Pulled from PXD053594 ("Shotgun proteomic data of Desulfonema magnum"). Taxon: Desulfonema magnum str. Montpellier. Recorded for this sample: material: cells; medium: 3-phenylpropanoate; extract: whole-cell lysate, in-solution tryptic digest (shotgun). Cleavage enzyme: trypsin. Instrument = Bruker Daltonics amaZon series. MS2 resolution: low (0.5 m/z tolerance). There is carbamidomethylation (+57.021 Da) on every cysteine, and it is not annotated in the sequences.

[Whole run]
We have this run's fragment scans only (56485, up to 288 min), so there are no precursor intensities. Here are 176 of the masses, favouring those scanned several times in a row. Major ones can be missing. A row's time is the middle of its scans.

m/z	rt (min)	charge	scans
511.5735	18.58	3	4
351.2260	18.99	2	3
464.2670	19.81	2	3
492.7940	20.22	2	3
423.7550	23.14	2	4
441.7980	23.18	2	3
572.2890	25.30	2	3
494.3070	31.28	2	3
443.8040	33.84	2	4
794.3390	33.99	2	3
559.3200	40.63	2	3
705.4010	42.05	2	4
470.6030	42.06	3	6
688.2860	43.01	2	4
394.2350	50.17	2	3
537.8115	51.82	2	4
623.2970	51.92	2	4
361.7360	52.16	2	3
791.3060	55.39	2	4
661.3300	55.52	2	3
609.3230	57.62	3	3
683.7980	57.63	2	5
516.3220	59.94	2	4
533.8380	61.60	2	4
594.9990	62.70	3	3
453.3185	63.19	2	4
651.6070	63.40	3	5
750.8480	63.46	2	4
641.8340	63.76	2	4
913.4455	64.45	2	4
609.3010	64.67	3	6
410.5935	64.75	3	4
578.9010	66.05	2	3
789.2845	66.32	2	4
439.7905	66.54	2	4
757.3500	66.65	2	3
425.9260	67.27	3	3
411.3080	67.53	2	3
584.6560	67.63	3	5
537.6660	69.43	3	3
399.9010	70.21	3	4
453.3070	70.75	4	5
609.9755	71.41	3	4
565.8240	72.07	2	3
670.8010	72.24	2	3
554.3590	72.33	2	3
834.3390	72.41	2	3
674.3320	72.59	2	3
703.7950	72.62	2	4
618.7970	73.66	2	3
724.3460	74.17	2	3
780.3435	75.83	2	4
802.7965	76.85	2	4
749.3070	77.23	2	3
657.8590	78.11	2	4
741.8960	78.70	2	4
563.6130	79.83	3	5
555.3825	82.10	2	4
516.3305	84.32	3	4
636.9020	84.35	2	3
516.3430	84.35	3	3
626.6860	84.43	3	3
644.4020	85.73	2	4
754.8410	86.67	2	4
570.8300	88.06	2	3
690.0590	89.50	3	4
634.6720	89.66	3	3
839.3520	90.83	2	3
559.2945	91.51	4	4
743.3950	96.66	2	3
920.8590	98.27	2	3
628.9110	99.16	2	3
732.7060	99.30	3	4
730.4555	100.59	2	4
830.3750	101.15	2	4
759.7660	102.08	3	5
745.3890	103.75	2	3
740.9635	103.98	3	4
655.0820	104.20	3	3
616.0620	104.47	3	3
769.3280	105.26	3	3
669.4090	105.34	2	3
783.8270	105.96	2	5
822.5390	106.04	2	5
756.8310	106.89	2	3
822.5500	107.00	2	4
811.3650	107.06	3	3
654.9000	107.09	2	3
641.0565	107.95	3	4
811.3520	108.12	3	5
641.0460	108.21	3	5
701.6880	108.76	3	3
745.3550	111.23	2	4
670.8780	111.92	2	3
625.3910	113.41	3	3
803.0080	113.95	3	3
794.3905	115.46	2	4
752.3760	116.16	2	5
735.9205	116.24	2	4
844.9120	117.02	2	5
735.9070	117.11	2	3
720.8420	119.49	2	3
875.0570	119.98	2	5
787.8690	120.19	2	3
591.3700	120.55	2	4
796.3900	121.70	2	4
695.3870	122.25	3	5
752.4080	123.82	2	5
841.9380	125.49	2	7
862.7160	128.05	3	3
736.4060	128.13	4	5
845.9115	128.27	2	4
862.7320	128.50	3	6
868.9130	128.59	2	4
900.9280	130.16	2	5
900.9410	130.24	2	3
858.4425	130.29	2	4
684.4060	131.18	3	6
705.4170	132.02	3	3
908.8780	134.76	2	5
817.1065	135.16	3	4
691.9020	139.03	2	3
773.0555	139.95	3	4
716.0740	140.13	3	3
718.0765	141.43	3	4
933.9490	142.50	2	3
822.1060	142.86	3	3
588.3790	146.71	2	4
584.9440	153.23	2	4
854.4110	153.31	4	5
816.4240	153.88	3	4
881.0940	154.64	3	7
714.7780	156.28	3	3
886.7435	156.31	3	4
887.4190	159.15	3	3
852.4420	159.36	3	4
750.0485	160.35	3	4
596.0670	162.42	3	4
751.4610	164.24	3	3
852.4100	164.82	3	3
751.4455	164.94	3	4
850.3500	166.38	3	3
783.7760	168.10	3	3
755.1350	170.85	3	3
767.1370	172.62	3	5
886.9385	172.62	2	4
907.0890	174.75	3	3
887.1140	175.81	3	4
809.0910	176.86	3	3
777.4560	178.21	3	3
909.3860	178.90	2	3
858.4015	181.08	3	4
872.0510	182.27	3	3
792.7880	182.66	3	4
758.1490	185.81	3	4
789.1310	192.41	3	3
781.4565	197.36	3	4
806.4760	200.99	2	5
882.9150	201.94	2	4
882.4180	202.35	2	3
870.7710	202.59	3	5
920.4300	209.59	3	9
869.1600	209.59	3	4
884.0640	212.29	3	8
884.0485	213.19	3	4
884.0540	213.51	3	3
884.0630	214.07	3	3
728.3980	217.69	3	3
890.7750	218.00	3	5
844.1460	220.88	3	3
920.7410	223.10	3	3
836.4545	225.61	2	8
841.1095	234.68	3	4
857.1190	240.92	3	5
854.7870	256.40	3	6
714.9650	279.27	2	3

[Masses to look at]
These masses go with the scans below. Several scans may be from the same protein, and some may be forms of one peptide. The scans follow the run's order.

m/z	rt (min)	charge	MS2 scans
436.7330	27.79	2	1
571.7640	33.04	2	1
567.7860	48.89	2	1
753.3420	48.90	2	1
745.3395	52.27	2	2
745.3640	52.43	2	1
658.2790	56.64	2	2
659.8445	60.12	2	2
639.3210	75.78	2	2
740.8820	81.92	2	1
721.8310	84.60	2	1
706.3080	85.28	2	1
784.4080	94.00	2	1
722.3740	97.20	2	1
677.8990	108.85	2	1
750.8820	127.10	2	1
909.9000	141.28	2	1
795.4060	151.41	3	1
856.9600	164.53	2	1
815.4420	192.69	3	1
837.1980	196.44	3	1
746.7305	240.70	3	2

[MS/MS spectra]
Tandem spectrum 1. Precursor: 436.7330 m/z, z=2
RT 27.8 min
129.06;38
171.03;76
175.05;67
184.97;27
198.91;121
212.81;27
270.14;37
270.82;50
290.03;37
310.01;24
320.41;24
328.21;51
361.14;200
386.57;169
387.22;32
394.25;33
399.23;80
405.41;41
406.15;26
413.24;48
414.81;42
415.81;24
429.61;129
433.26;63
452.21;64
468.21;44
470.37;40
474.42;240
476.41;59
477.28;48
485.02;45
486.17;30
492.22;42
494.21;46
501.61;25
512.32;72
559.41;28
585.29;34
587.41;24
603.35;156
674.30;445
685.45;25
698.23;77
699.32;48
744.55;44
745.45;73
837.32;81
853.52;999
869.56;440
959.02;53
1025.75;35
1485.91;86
Peptide: TPAEIADR - high
Protein: Patatin-like phospholipase domain-containing protein (dnm_060980, A0A975BR20)
Fragment matches: 674.30: y6; 474.42: y4; 361.14: y3; 386.57: y7²⁺; 603.35: y5; 198.91: b2; 399.23: b4; 698.23: b7; 171.03: a2; 512.32: b5; 175.05: y1; 494.21: b5-H2O; 270.14: b3; 290.03: y2; 585.29: y5-H2O

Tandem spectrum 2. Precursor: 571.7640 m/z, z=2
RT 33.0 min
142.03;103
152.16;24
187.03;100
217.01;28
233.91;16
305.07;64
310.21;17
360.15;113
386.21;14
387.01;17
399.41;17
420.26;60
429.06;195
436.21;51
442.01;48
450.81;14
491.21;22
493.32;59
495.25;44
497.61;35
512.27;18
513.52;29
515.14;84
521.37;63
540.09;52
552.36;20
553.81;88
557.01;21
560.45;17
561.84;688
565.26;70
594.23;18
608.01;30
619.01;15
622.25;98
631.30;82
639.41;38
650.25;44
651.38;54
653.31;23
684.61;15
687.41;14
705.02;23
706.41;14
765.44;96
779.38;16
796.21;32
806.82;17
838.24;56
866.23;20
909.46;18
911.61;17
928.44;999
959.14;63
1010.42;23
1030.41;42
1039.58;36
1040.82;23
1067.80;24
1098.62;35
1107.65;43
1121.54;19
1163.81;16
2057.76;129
Peptide: ITYDETDASK - high
Protein: Bacterial repeat domain-containing protein (dnm_093440, A0A975BXQ6)
Fragment matches: 928.44: y8; 360.15: b3-H2O; 187.03: a2; 622.25: b5; 765.44: y7; 515.14: y9²⁺; 305.07: y3; 521.37: y5; 420.26: y4; 493.32: b4; 838.24: b7; 650.25: y6; 909.46: b8

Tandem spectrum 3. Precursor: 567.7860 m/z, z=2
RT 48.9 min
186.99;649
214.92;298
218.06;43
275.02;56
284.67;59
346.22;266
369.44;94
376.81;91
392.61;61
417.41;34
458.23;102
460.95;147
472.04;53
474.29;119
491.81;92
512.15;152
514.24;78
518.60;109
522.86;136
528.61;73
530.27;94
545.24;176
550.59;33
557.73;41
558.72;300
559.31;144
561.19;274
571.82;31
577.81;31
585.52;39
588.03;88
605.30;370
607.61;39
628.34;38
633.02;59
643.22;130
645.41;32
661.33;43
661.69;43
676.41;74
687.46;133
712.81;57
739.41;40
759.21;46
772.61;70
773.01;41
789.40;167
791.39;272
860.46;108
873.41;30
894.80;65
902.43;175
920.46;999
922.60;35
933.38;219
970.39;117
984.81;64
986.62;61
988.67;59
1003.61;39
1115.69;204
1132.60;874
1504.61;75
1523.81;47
Peptide: TIEDAMQAGAK - high
Protein: 2-amino-3,7-dideoxy-D-threo-hept-6-ulosonate synthase (aroA', A0A975BV66)
Fragment matches: 920.46: y9; 186.99: a2; 605.30: y6; 558.72: p-H2O²⁺; 791.39: y8; 346.22: y4; 902.43: y9-H2O; 789.40: b7; 460.95: y9²⁺; 643.22: b6-H2O; 474.29: y5; 970.39: b10-H2O; 860.46: b8; 530.27: b5; 676.41: y7; 218.06: y2; 661.33: b6

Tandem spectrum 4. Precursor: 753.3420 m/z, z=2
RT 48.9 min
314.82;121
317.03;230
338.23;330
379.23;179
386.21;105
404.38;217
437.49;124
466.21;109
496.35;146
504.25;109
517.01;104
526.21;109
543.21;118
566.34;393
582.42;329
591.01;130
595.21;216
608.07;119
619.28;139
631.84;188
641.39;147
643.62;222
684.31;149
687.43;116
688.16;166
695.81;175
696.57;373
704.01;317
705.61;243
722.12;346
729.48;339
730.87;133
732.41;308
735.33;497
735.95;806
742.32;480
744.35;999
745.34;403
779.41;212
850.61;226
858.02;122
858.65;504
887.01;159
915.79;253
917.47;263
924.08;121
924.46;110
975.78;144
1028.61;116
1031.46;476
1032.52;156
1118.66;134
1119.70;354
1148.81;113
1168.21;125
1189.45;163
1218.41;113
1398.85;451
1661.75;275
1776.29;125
Peptide: SNDASGGSTYEVYR - high
Protein: PEP-CTERM protein-sorting domain-containing protein (dnm_038120, A0A975BMS6)
Fragment matches: 744.35: p-H2O²⁺; 1031.46: y9; 566.34: y4; 729.48: y5; 338.23: y2; 917.47: y7; 317.03: b3; 1189.45: y11; 1032.52: y9 iso1; 1118.66: y10; 504.25: a6

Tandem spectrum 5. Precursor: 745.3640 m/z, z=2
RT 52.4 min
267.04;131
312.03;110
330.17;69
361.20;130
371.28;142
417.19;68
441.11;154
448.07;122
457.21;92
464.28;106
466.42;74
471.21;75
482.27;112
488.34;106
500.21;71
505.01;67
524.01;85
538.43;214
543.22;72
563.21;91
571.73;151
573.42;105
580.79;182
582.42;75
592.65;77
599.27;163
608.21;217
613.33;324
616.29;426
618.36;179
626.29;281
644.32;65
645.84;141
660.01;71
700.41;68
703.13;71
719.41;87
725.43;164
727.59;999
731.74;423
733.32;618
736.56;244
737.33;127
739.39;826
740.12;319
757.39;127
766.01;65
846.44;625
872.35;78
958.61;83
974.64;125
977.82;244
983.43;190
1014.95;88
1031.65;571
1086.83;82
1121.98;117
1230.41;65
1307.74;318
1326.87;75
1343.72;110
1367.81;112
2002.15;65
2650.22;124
Peptide: EEAEGQLDEQTIK - high
Protein: AMP-dependent synthetase/ligase (dnm_067740, A0A975BSC3)
Fragment matches: 739.39: b7-H2O; 846.44: y7; 733.32: y6; 1031.65: y9; 616.29: y11²⁺; 626.29: b6-H2O; 736.56: p-H2O²⁺; 983.43: b9-H2O; 580.79: y10²⁺; 618.36: y5; 441.11: b4-H2O; 571.73: y10-H2O²⁺; 361.20: y3; 757.39: b7; 974.64: y8; 312.03: b3-H2O; 1343.72: b12 or y12-NH3; 872.35: b8; 471.21: y4-H2O; 330.17: b3; 644.32: b6; 1230.41: b11

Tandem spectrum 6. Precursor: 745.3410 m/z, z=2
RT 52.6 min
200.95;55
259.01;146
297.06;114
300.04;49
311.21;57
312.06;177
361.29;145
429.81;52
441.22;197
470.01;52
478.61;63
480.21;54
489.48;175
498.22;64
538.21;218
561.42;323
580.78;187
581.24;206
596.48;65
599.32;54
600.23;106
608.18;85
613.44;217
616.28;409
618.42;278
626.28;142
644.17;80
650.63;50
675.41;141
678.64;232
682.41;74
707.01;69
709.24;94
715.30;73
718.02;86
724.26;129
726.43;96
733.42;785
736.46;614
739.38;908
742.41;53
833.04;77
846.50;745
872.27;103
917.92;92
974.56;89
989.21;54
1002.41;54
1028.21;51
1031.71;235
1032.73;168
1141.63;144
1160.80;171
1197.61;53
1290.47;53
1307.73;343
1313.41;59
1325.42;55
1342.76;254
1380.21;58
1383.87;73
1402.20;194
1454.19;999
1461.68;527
The same precursor as scan 5 and at about the same time. The peaks in common include that scan's y3, y5, y6, y7, y8, y9, y10²⁺ and y11²⁺.
Peptide: EEAEGQLDEQTIK - high
Protein: AMP-dependent synthetase/ligase (dnm_067740, A0A975BSC3)
Fragment matches: 739.38: b7-H2O; 733.42: y6; 846.50: y7; 736.46: p-H2O²⁺; 616.28: y11²⁺; 618.42: y5; 1342.76: y12-H2O; 1031.71: y9; 581.24: y10²⁺; 441.22: b4-H2O; 312.06: b3-H2O; 489.48: y4; 1160.80: y10; 1032.73: y9 iso1; 259.01: b2; 361.29: y3; 626.28: b6-H2O; 872.27: b8; 974.56: y8; 644.17: b6; 715.30: y6-H2O; 498.22: b5-H2O

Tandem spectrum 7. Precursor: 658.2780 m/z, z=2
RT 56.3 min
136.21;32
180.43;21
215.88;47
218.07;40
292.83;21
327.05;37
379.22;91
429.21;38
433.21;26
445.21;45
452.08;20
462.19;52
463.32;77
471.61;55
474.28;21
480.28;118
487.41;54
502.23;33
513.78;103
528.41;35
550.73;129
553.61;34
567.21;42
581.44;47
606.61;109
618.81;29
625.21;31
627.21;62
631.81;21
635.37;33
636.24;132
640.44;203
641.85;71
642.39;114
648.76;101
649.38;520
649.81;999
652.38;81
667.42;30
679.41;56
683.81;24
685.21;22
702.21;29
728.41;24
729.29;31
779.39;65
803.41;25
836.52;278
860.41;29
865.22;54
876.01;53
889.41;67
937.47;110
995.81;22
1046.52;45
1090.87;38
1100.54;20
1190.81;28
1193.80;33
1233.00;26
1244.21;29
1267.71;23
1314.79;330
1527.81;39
Peptide: TNYTGDPDSFAK - high
Protein: 2-amino-3,7-dideoxy-D-threo-hept-6-ulosonate synthase (aroA', A0A975BV66)
Fragment matches: 649.38: p-H2O²⁺; 836.52: y8; 550.73: y10²⁺; 480.28: b4; 937.47: y9; 379.22: b3; 652.38: b6; 463.32: b4-NH3; 779.39: y7; 462.19: b4-H2O; 567.21: y5; 218.07: y2; 635.37: b6-NH3; 136.21: imm Y; 1100.54: y10

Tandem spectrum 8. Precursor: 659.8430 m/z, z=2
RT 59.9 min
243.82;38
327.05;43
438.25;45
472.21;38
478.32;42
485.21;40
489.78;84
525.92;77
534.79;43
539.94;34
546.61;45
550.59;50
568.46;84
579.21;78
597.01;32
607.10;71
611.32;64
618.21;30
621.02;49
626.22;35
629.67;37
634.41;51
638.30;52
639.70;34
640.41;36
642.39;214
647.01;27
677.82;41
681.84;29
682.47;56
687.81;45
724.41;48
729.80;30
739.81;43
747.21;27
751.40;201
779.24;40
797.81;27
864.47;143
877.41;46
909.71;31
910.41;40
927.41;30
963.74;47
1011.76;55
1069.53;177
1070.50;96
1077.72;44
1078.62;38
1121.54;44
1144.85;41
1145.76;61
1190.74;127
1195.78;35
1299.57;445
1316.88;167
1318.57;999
Peptide: KINVILCTSDR - high
Protein: ATP synthase gamma chain (atpG, A0A975BWY2)
Fragment matches: 751.40: y6; 864.47: y7; 1190.74: y10; 568.46: b5; 1011.76: b9-H2O; 638.30: y5; 438.25: b4-NH3; 1077.72: y9; 478.32: y4; 1078.62: y9 iso1

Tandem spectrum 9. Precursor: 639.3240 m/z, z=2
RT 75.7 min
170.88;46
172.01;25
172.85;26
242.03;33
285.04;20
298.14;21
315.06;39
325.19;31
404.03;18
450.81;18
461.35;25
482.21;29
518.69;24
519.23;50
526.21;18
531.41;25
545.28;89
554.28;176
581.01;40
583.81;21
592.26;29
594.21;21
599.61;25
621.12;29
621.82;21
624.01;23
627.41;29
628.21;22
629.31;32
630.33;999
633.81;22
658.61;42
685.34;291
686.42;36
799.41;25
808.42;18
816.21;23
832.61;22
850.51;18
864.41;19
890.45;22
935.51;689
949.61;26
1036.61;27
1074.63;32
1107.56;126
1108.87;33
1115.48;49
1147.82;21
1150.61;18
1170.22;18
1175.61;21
Peptide: AVATPDMMGTVGK - high
Protein: Large ribosomal subunit protein uL1 (rplA, A0A975BHK9)
Fragment matches: 630.33: p-H2O²⁺; 935.51: y9; 554.28: y11²⁺; 1107.56: y11; 545.28: y11-H2O²⁺; 242.03: b3; 1074.63: b11; 325.19: b4-H2O; 592.26: y6; 1036.61: y10; 799.41: b8-H2O; 461.35: y5

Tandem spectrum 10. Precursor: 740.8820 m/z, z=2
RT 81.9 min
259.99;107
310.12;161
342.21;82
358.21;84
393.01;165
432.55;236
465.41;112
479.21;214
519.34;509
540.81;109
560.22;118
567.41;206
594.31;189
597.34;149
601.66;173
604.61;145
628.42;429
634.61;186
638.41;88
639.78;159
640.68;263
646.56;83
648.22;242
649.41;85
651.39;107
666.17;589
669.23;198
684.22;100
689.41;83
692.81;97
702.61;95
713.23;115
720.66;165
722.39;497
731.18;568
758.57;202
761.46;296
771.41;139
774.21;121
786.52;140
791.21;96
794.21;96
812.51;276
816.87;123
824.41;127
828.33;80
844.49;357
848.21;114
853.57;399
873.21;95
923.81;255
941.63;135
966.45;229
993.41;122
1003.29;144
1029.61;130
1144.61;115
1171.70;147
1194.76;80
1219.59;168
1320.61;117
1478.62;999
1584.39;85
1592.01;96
Peptide: SKADLLLAETEYK - high
Protein: Bifunctional purine biosynthesis protein dimain-containing protein (dnm_008580, A0A975GKT1)
Fragment matches: 628.42: b6; 853.57: y7; 812.51: b8; 966.45: y8; 669.23: y5; 310.12: y2; 1171.70: b11; 941.63: b9; 651.39: y5-H2O; 1194.76: y10

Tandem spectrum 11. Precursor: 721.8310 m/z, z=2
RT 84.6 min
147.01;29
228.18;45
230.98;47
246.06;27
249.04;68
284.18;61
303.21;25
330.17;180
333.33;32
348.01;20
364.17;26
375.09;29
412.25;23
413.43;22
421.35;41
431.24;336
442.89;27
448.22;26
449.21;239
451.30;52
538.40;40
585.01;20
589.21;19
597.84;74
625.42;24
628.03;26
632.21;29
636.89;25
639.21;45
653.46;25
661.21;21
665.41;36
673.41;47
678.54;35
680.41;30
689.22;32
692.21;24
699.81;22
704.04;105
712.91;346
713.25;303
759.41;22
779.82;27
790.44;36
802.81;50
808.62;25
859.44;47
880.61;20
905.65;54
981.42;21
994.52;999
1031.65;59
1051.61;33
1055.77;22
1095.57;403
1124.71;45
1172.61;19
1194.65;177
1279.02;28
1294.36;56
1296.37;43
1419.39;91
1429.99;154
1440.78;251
Peptide: FTVTPDEDYEVK - high
Protein: Bacterial repeat domain-containing protein (dnm_093440, A0A975BXQ6)
Fragment matches: 994.52: y8; 1095.57: y9; 712.91: p-H2O²⁺; 431.24: b4-H2O; 449.21: b4; 330.17: b3-H2O; 1194.65: y10; 597.84: y10²⁺; 249.04: b2; 905.65: b8; 228.18: y2-H2O; 421.35: a4; 538.40: y4; 790.44: b7; 147.01: y1; 246.06: y2; 653.46: y5; 661.21: b6

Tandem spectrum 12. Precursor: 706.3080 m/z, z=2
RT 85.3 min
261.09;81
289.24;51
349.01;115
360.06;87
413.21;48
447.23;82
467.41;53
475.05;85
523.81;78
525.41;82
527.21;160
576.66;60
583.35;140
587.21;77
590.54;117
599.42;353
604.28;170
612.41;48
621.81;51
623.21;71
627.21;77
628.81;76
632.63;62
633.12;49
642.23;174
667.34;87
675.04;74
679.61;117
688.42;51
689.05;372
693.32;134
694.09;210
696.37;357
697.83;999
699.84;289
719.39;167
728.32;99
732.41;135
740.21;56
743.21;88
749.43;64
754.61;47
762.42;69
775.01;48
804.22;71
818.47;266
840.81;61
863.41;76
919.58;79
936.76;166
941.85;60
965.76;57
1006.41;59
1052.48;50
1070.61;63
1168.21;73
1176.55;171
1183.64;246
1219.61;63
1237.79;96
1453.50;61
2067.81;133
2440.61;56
Peptide: MEVSFVDEADNR - high
Protein: Bifunctional purine biosynthesis protein dimain-containing protein (dnm_008580, A0A975GKT1)
Fragment matches: 818.47: y7; 604.28: y5; 719.39: y6; 527.21: y9²⁺; 693.32: b6; 1237.79: b11; 360.06: b3; 475.05: y4; 447.23: b4; 261.09: b2; 919.58: b8-H2O; 587.21: y5-NH3; 1219.61: b11-H2O; 576.66: y10²⁺; 289.24: y2; 1052.48: y9

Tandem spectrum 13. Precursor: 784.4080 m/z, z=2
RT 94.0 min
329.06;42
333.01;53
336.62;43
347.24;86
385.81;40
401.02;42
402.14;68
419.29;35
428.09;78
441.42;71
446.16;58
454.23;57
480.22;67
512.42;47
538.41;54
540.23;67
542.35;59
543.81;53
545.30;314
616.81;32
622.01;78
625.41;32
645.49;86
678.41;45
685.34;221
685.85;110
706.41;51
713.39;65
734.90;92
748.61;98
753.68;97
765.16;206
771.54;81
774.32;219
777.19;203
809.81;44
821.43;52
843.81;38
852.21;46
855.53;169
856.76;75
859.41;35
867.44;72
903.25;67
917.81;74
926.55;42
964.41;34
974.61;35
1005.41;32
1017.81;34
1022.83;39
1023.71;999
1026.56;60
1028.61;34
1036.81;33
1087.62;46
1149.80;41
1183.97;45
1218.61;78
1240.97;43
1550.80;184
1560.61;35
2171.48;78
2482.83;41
Peptide: VVEGCPAPILIAGGSK - high
Protein: 2-amino-3,7-dideoxy-D-threo-hept-6-ulosonate synthase (aroA', A0A975BV66)
Fragment matches: 1023.71: y11; 545.30: b5; 855.53: y9; 685.85: y14²⁺; 734.90: y15²⁺; 645.49: y7; 402.14: y5-NH3; 713.39: b7; 512.42: y11²⁺; 926.55: y10; 1149.80: b11; 419.29: y5; 1036.81: b10

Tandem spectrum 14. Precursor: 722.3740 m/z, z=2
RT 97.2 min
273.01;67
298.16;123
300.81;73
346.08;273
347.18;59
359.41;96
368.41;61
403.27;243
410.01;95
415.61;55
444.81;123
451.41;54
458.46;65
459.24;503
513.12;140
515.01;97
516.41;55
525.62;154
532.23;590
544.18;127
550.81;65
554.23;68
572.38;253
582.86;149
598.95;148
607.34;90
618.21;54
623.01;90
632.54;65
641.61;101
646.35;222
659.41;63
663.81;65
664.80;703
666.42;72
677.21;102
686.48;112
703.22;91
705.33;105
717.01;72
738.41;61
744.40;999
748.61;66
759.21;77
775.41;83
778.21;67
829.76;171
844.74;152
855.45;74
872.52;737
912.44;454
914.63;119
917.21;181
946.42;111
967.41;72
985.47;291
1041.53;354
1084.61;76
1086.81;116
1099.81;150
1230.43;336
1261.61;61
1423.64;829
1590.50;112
Peptide: DVMLIKPDEMPR - high
Protein: AMP-dependent synthetase/ligase (dnm_067740, A0A975BSC3)
Fragment matches: 744.40: y6; 872.52: y7; 664.80: y11²⁺; 532.23: y4; 459.24: b4; 912.44: b8; 1041.53: b9; 985.47: y8; 346.08: b3; 572.38: b5; 403.27: y3; 855.45: y7-NH3; 967.41: y8-H2O; 554.23: b5-H2O

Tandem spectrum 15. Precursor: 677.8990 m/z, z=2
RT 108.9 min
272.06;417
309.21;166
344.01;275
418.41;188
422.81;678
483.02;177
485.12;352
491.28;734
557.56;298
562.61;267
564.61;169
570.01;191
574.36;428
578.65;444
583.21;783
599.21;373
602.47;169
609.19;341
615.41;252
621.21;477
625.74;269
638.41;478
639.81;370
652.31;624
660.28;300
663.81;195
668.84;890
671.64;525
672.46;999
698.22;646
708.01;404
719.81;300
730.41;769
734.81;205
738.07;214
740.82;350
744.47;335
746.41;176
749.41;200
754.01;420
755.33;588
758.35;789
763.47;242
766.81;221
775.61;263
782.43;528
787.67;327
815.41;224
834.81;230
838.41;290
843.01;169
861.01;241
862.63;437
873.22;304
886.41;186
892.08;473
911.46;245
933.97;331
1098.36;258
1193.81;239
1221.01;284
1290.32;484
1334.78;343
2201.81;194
Peptide: unidentified

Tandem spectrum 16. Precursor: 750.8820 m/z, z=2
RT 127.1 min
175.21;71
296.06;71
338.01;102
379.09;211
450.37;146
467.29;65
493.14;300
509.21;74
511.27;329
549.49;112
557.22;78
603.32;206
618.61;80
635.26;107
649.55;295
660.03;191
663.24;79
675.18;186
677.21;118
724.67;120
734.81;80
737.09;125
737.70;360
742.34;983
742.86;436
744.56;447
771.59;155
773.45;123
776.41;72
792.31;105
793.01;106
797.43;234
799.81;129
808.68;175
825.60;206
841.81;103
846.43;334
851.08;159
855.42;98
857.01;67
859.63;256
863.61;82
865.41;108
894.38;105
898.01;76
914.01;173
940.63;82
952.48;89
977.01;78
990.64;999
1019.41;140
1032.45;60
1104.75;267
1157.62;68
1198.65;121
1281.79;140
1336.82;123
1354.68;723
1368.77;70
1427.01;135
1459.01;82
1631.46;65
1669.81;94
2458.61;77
Peptide: [-17.0265]-QAITNPENTVFGVK - fairly high
Protein: Chaperone protein DnaK (dnaK, A0A975BRW0)
Fragment matches: 990.64: y9; 742.34: p-H2O²⁺; 1354.68: b13; 742.86: p-NH3²⁺; 737.70: b7; 511.27: b5; 493.14: b5-H2O; 1104.75: y10; 379.09: b4-H2O; 603.32: y11²⁺; 660.03: y12²⁺; 450.37: y4; 1336.82: b13-H2O; 1198.65: b11; 549.49: y5; 952.48: b9; 296.06: b3

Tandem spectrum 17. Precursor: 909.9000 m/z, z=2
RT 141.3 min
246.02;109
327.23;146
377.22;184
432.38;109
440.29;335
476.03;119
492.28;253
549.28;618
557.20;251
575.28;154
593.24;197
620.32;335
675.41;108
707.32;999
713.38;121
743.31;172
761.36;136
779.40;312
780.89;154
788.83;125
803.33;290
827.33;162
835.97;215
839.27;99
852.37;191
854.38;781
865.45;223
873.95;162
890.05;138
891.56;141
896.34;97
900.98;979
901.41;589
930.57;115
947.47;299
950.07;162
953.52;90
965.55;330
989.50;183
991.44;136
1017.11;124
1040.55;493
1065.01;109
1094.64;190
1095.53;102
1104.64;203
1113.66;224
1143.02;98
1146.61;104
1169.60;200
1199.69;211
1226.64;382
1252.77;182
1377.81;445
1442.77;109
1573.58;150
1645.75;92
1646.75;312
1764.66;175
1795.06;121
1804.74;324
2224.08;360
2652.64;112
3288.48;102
Peptide: TASSFVGEWFSAGDMAR - high
Protein: AMP-dependent synthetase/ligase (dnm_067740, A0A975BSC3)
Fragment matches: 707.32: y7; 900.98: p-H2O²⁺; 854.38: y8; 549.28: y5; 1040.55: y9; 1226.64: y11; 620.32: y6; 965.55: b9; 779.40: b8; 1646.75: y15; 947.47: b9-H2O; 492.28: y4; 1199.69: b11; 1169.60: y10; 593.24: b6; 1094.64: b10-H2O; 377.22: y3; 575.28: b6-H2O; 1573.58: b15; 761.36: b8-H2O; 1442.77: b14; 246.02: y2; 1095.53: b10-H2O iso1

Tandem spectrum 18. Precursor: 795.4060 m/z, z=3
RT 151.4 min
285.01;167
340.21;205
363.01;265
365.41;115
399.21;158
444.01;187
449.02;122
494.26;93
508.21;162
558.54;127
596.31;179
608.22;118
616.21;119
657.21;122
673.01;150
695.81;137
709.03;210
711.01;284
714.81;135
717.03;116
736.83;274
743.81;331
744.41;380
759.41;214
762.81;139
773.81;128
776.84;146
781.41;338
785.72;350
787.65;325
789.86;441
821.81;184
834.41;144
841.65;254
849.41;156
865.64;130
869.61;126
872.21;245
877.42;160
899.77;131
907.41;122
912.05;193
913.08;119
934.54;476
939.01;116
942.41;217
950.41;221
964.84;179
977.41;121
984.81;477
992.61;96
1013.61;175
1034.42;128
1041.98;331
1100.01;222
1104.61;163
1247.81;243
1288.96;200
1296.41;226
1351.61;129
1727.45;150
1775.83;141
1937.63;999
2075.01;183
Peptide: not identified

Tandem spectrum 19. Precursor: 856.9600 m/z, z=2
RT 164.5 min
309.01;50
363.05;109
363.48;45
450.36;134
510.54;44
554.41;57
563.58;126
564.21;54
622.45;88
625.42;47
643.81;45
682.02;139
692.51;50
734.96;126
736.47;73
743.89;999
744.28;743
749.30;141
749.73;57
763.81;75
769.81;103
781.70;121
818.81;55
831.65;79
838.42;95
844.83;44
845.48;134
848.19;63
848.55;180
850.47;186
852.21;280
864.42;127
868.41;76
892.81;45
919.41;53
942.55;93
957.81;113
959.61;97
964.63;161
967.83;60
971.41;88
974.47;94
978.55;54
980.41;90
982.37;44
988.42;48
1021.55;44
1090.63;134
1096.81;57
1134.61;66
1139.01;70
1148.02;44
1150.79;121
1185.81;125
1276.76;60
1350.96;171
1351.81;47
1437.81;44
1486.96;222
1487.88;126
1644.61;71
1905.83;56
Peptide: LIPLWIIDGEISSEK - high
Protein: Universal stress protein A family protein (dnm_011440, A0A975GKZ9)
Fragment matches: 743.89: y13²⁺; 1486.96: y13; 1350.96: b12; 964.63: b8; 749.30: y7; 450.36: y4; 1090.63: y10; 864.42: y8; 1487.88: y13 iso1; 563.58: y5; 734.96: y13-H2O²⁺; 1150.79: b10; 363.05: y3; 959.61: y9-H2O; 831.65: b7-H2O; 736.47: b6; 848.19: p-H2O²⁺; 1276.76: y11; 692.51: y6; 1351.81: b12 iso1; 1437.81: b13; 1021.55: b9

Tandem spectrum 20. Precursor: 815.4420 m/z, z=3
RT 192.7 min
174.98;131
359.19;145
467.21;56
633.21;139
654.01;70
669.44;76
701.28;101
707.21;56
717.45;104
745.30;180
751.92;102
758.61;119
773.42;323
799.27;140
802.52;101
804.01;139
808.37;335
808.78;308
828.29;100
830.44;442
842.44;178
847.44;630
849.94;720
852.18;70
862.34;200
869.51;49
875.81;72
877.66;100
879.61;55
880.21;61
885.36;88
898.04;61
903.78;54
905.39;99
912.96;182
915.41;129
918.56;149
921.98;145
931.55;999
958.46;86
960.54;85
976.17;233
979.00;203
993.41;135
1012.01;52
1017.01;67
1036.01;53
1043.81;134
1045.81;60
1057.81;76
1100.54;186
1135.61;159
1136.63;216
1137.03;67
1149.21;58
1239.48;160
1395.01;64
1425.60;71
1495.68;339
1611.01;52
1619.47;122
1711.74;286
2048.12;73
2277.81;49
Peptide: GILDDTMTPLELTITGGDIEIAR - fairly high
Protein: Bacterial repeat domain-containing protein (dnm_093440, A0A975BXQ6)
Fragment matches: 931.55: y9; 849.94: y16²⁺; 847.44: b8; 830.44: y8; 1495.68: b14-H2O; 808.37: b15²⁺; 773.42: y7; 979.00: b19²⁺; 1100.54: b21²⁺; 1135.61: b22²⁺; 359.19: y3; 799.27: y15²⁺ or b15-H2O²⁺; 1043.81: b20²⁺; 174.98: y1; 915.41: y17²⁺; 701.28: b13²⁺

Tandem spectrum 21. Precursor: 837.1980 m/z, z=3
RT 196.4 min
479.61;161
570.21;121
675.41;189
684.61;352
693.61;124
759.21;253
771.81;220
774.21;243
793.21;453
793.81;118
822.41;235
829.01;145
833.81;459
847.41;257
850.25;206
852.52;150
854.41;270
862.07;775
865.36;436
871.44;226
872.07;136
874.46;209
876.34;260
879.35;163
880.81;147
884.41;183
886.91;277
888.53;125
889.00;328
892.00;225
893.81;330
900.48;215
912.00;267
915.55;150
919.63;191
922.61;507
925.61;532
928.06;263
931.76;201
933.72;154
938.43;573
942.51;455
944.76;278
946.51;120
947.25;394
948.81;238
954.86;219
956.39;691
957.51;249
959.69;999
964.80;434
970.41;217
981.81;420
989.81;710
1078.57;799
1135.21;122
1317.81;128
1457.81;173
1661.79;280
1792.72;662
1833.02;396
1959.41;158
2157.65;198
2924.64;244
Peptide: none found

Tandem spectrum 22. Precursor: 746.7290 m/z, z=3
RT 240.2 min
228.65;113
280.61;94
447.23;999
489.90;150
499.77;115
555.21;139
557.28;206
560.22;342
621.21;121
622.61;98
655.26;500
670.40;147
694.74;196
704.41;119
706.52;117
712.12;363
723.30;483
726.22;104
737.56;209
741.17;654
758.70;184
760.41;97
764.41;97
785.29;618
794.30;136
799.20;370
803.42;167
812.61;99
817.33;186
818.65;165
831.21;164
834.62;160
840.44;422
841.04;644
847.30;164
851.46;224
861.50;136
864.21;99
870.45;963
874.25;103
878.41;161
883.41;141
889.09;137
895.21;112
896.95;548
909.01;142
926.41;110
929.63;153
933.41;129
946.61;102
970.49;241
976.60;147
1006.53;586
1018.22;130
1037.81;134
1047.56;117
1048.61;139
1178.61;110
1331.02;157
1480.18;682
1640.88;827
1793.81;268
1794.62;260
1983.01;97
Peptide: DIASLVAFIISEEGAYINGQK - high
Protein: Reductase domain-containing protein (dnm_023000, A0A975GM36)
Fragment matches: 870.45: y16²⁺; 741.17: p-H2O³⁺; 785.29: y14²⁺; 896.95: b17²⁺; 655.26: y12²⁺; 723.30: b14²⁺; 840.44: b16²⁺; 970.49: y18²⁺; 694.74: b13²⁺; 817.33: b8; 758.70: b15²⁺; 670.40: b7; 555.21: y10²⁺; 1037.81: b20-H2O²⁺; 704.41: y6-H2O; 1178.61: y11-NH3; 926.41: y17²⁺

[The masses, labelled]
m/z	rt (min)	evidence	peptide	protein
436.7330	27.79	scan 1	TPAEIADR	Patatin-like phospholipase domain-containing protein (A0A975BR20)
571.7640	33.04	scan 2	ITYDETDASK	Bacterial repeat domain-containing protein (A0A975BXQ6)
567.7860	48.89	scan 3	TIEDAMQAGAK	aroA'
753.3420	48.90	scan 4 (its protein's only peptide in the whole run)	SNDASGGSTYEVYR	PEP-CTERM protein-sorting domain-containing protein (A0A975BMS6) (rests on one peptide)
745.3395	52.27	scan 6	EEAEGQLDEQTIK	AMP-dependent synthetase/ligase (A0A975BSC3)
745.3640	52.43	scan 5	EEAEGQLDEQTIK	AMP-dependent synthetase/ligase (A0A975BSC3)
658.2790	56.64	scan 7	TNYTGDPDSFAK	aroA'
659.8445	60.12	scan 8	KINVILCTSDR	atpG
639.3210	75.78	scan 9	AVATPDMMGTVGK	rplA
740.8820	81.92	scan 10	SKADLLLAETEYK	Bifunctional purine biosynthesis protein dimain-containing protein (A0A975GKT1)
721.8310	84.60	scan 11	FTVTPDEDYEVK	Bacterial repeat domain-containing protein (A0A975BXQ6)
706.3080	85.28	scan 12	MEVSFVDEADNR	Bifunctional purine biosynthesis protein dimain-containing protein (A0A975GKT1)
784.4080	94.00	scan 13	VVEGCPAPILIAGGSK	aroA'
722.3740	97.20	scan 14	DVMLIKPDEMPR	AMP-dependent synthetase/ligase (A0A975BSC3)
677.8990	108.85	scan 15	unlabelled	-
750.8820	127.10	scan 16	[-17.0265]-QAITNPENTVFGVK	dnaK
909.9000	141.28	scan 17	TASSFVGEWFSAGDMAR	AMP-dependent synthetase/ligase (A0A975BSC3)
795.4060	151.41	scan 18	unlabelled	-
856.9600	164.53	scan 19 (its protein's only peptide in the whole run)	LIPLWIIDGEISSEK	Universal stress protein A family protein (A0A975GKZ9) (rests on one peptide)
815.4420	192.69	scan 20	GILDDTMTPLELTITGGDIEIAR	Bacterial repeat domain-containing protein (A0A975BXQ6)
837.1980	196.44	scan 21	unlabelled	-
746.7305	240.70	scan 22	DIASLVAFIISEEGAYINGQK	Reductase domain-containing protein (A0A975GM36)

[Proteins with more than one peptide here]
- Scans 2, 11 and 20: 3 peptides of Bacterial repeat domain-containing protein (dnm_093440, A0A975BXQ6). These scans cover residues 143-175 and 541-552 of its 700 residues.
- Scans 3, 7 and 13: 3 peptides of 2-amino-3,7-dideoxy-D-threo-hept-6-ulosonate synthase (aroA', A0A975BV66). These scans cover residues 180-207 and 216-226 of its 267 residues.
- Scans 5, 6, 14 and 17: 3 peptides of AMP-dependent synthetase/ligase (dnm_067740, A0A975BSC3). These scans cover residues 382-398, 462-474 and 489-500 of its 517 residues.
- Scans 10 and 12: 2 peptides of Bifunctional purine biosynthesis protein dimain-containing protein (dnm_008580, A0A975GKT1). These scans cover residues 21-32 and 242-254 of its 417 residues.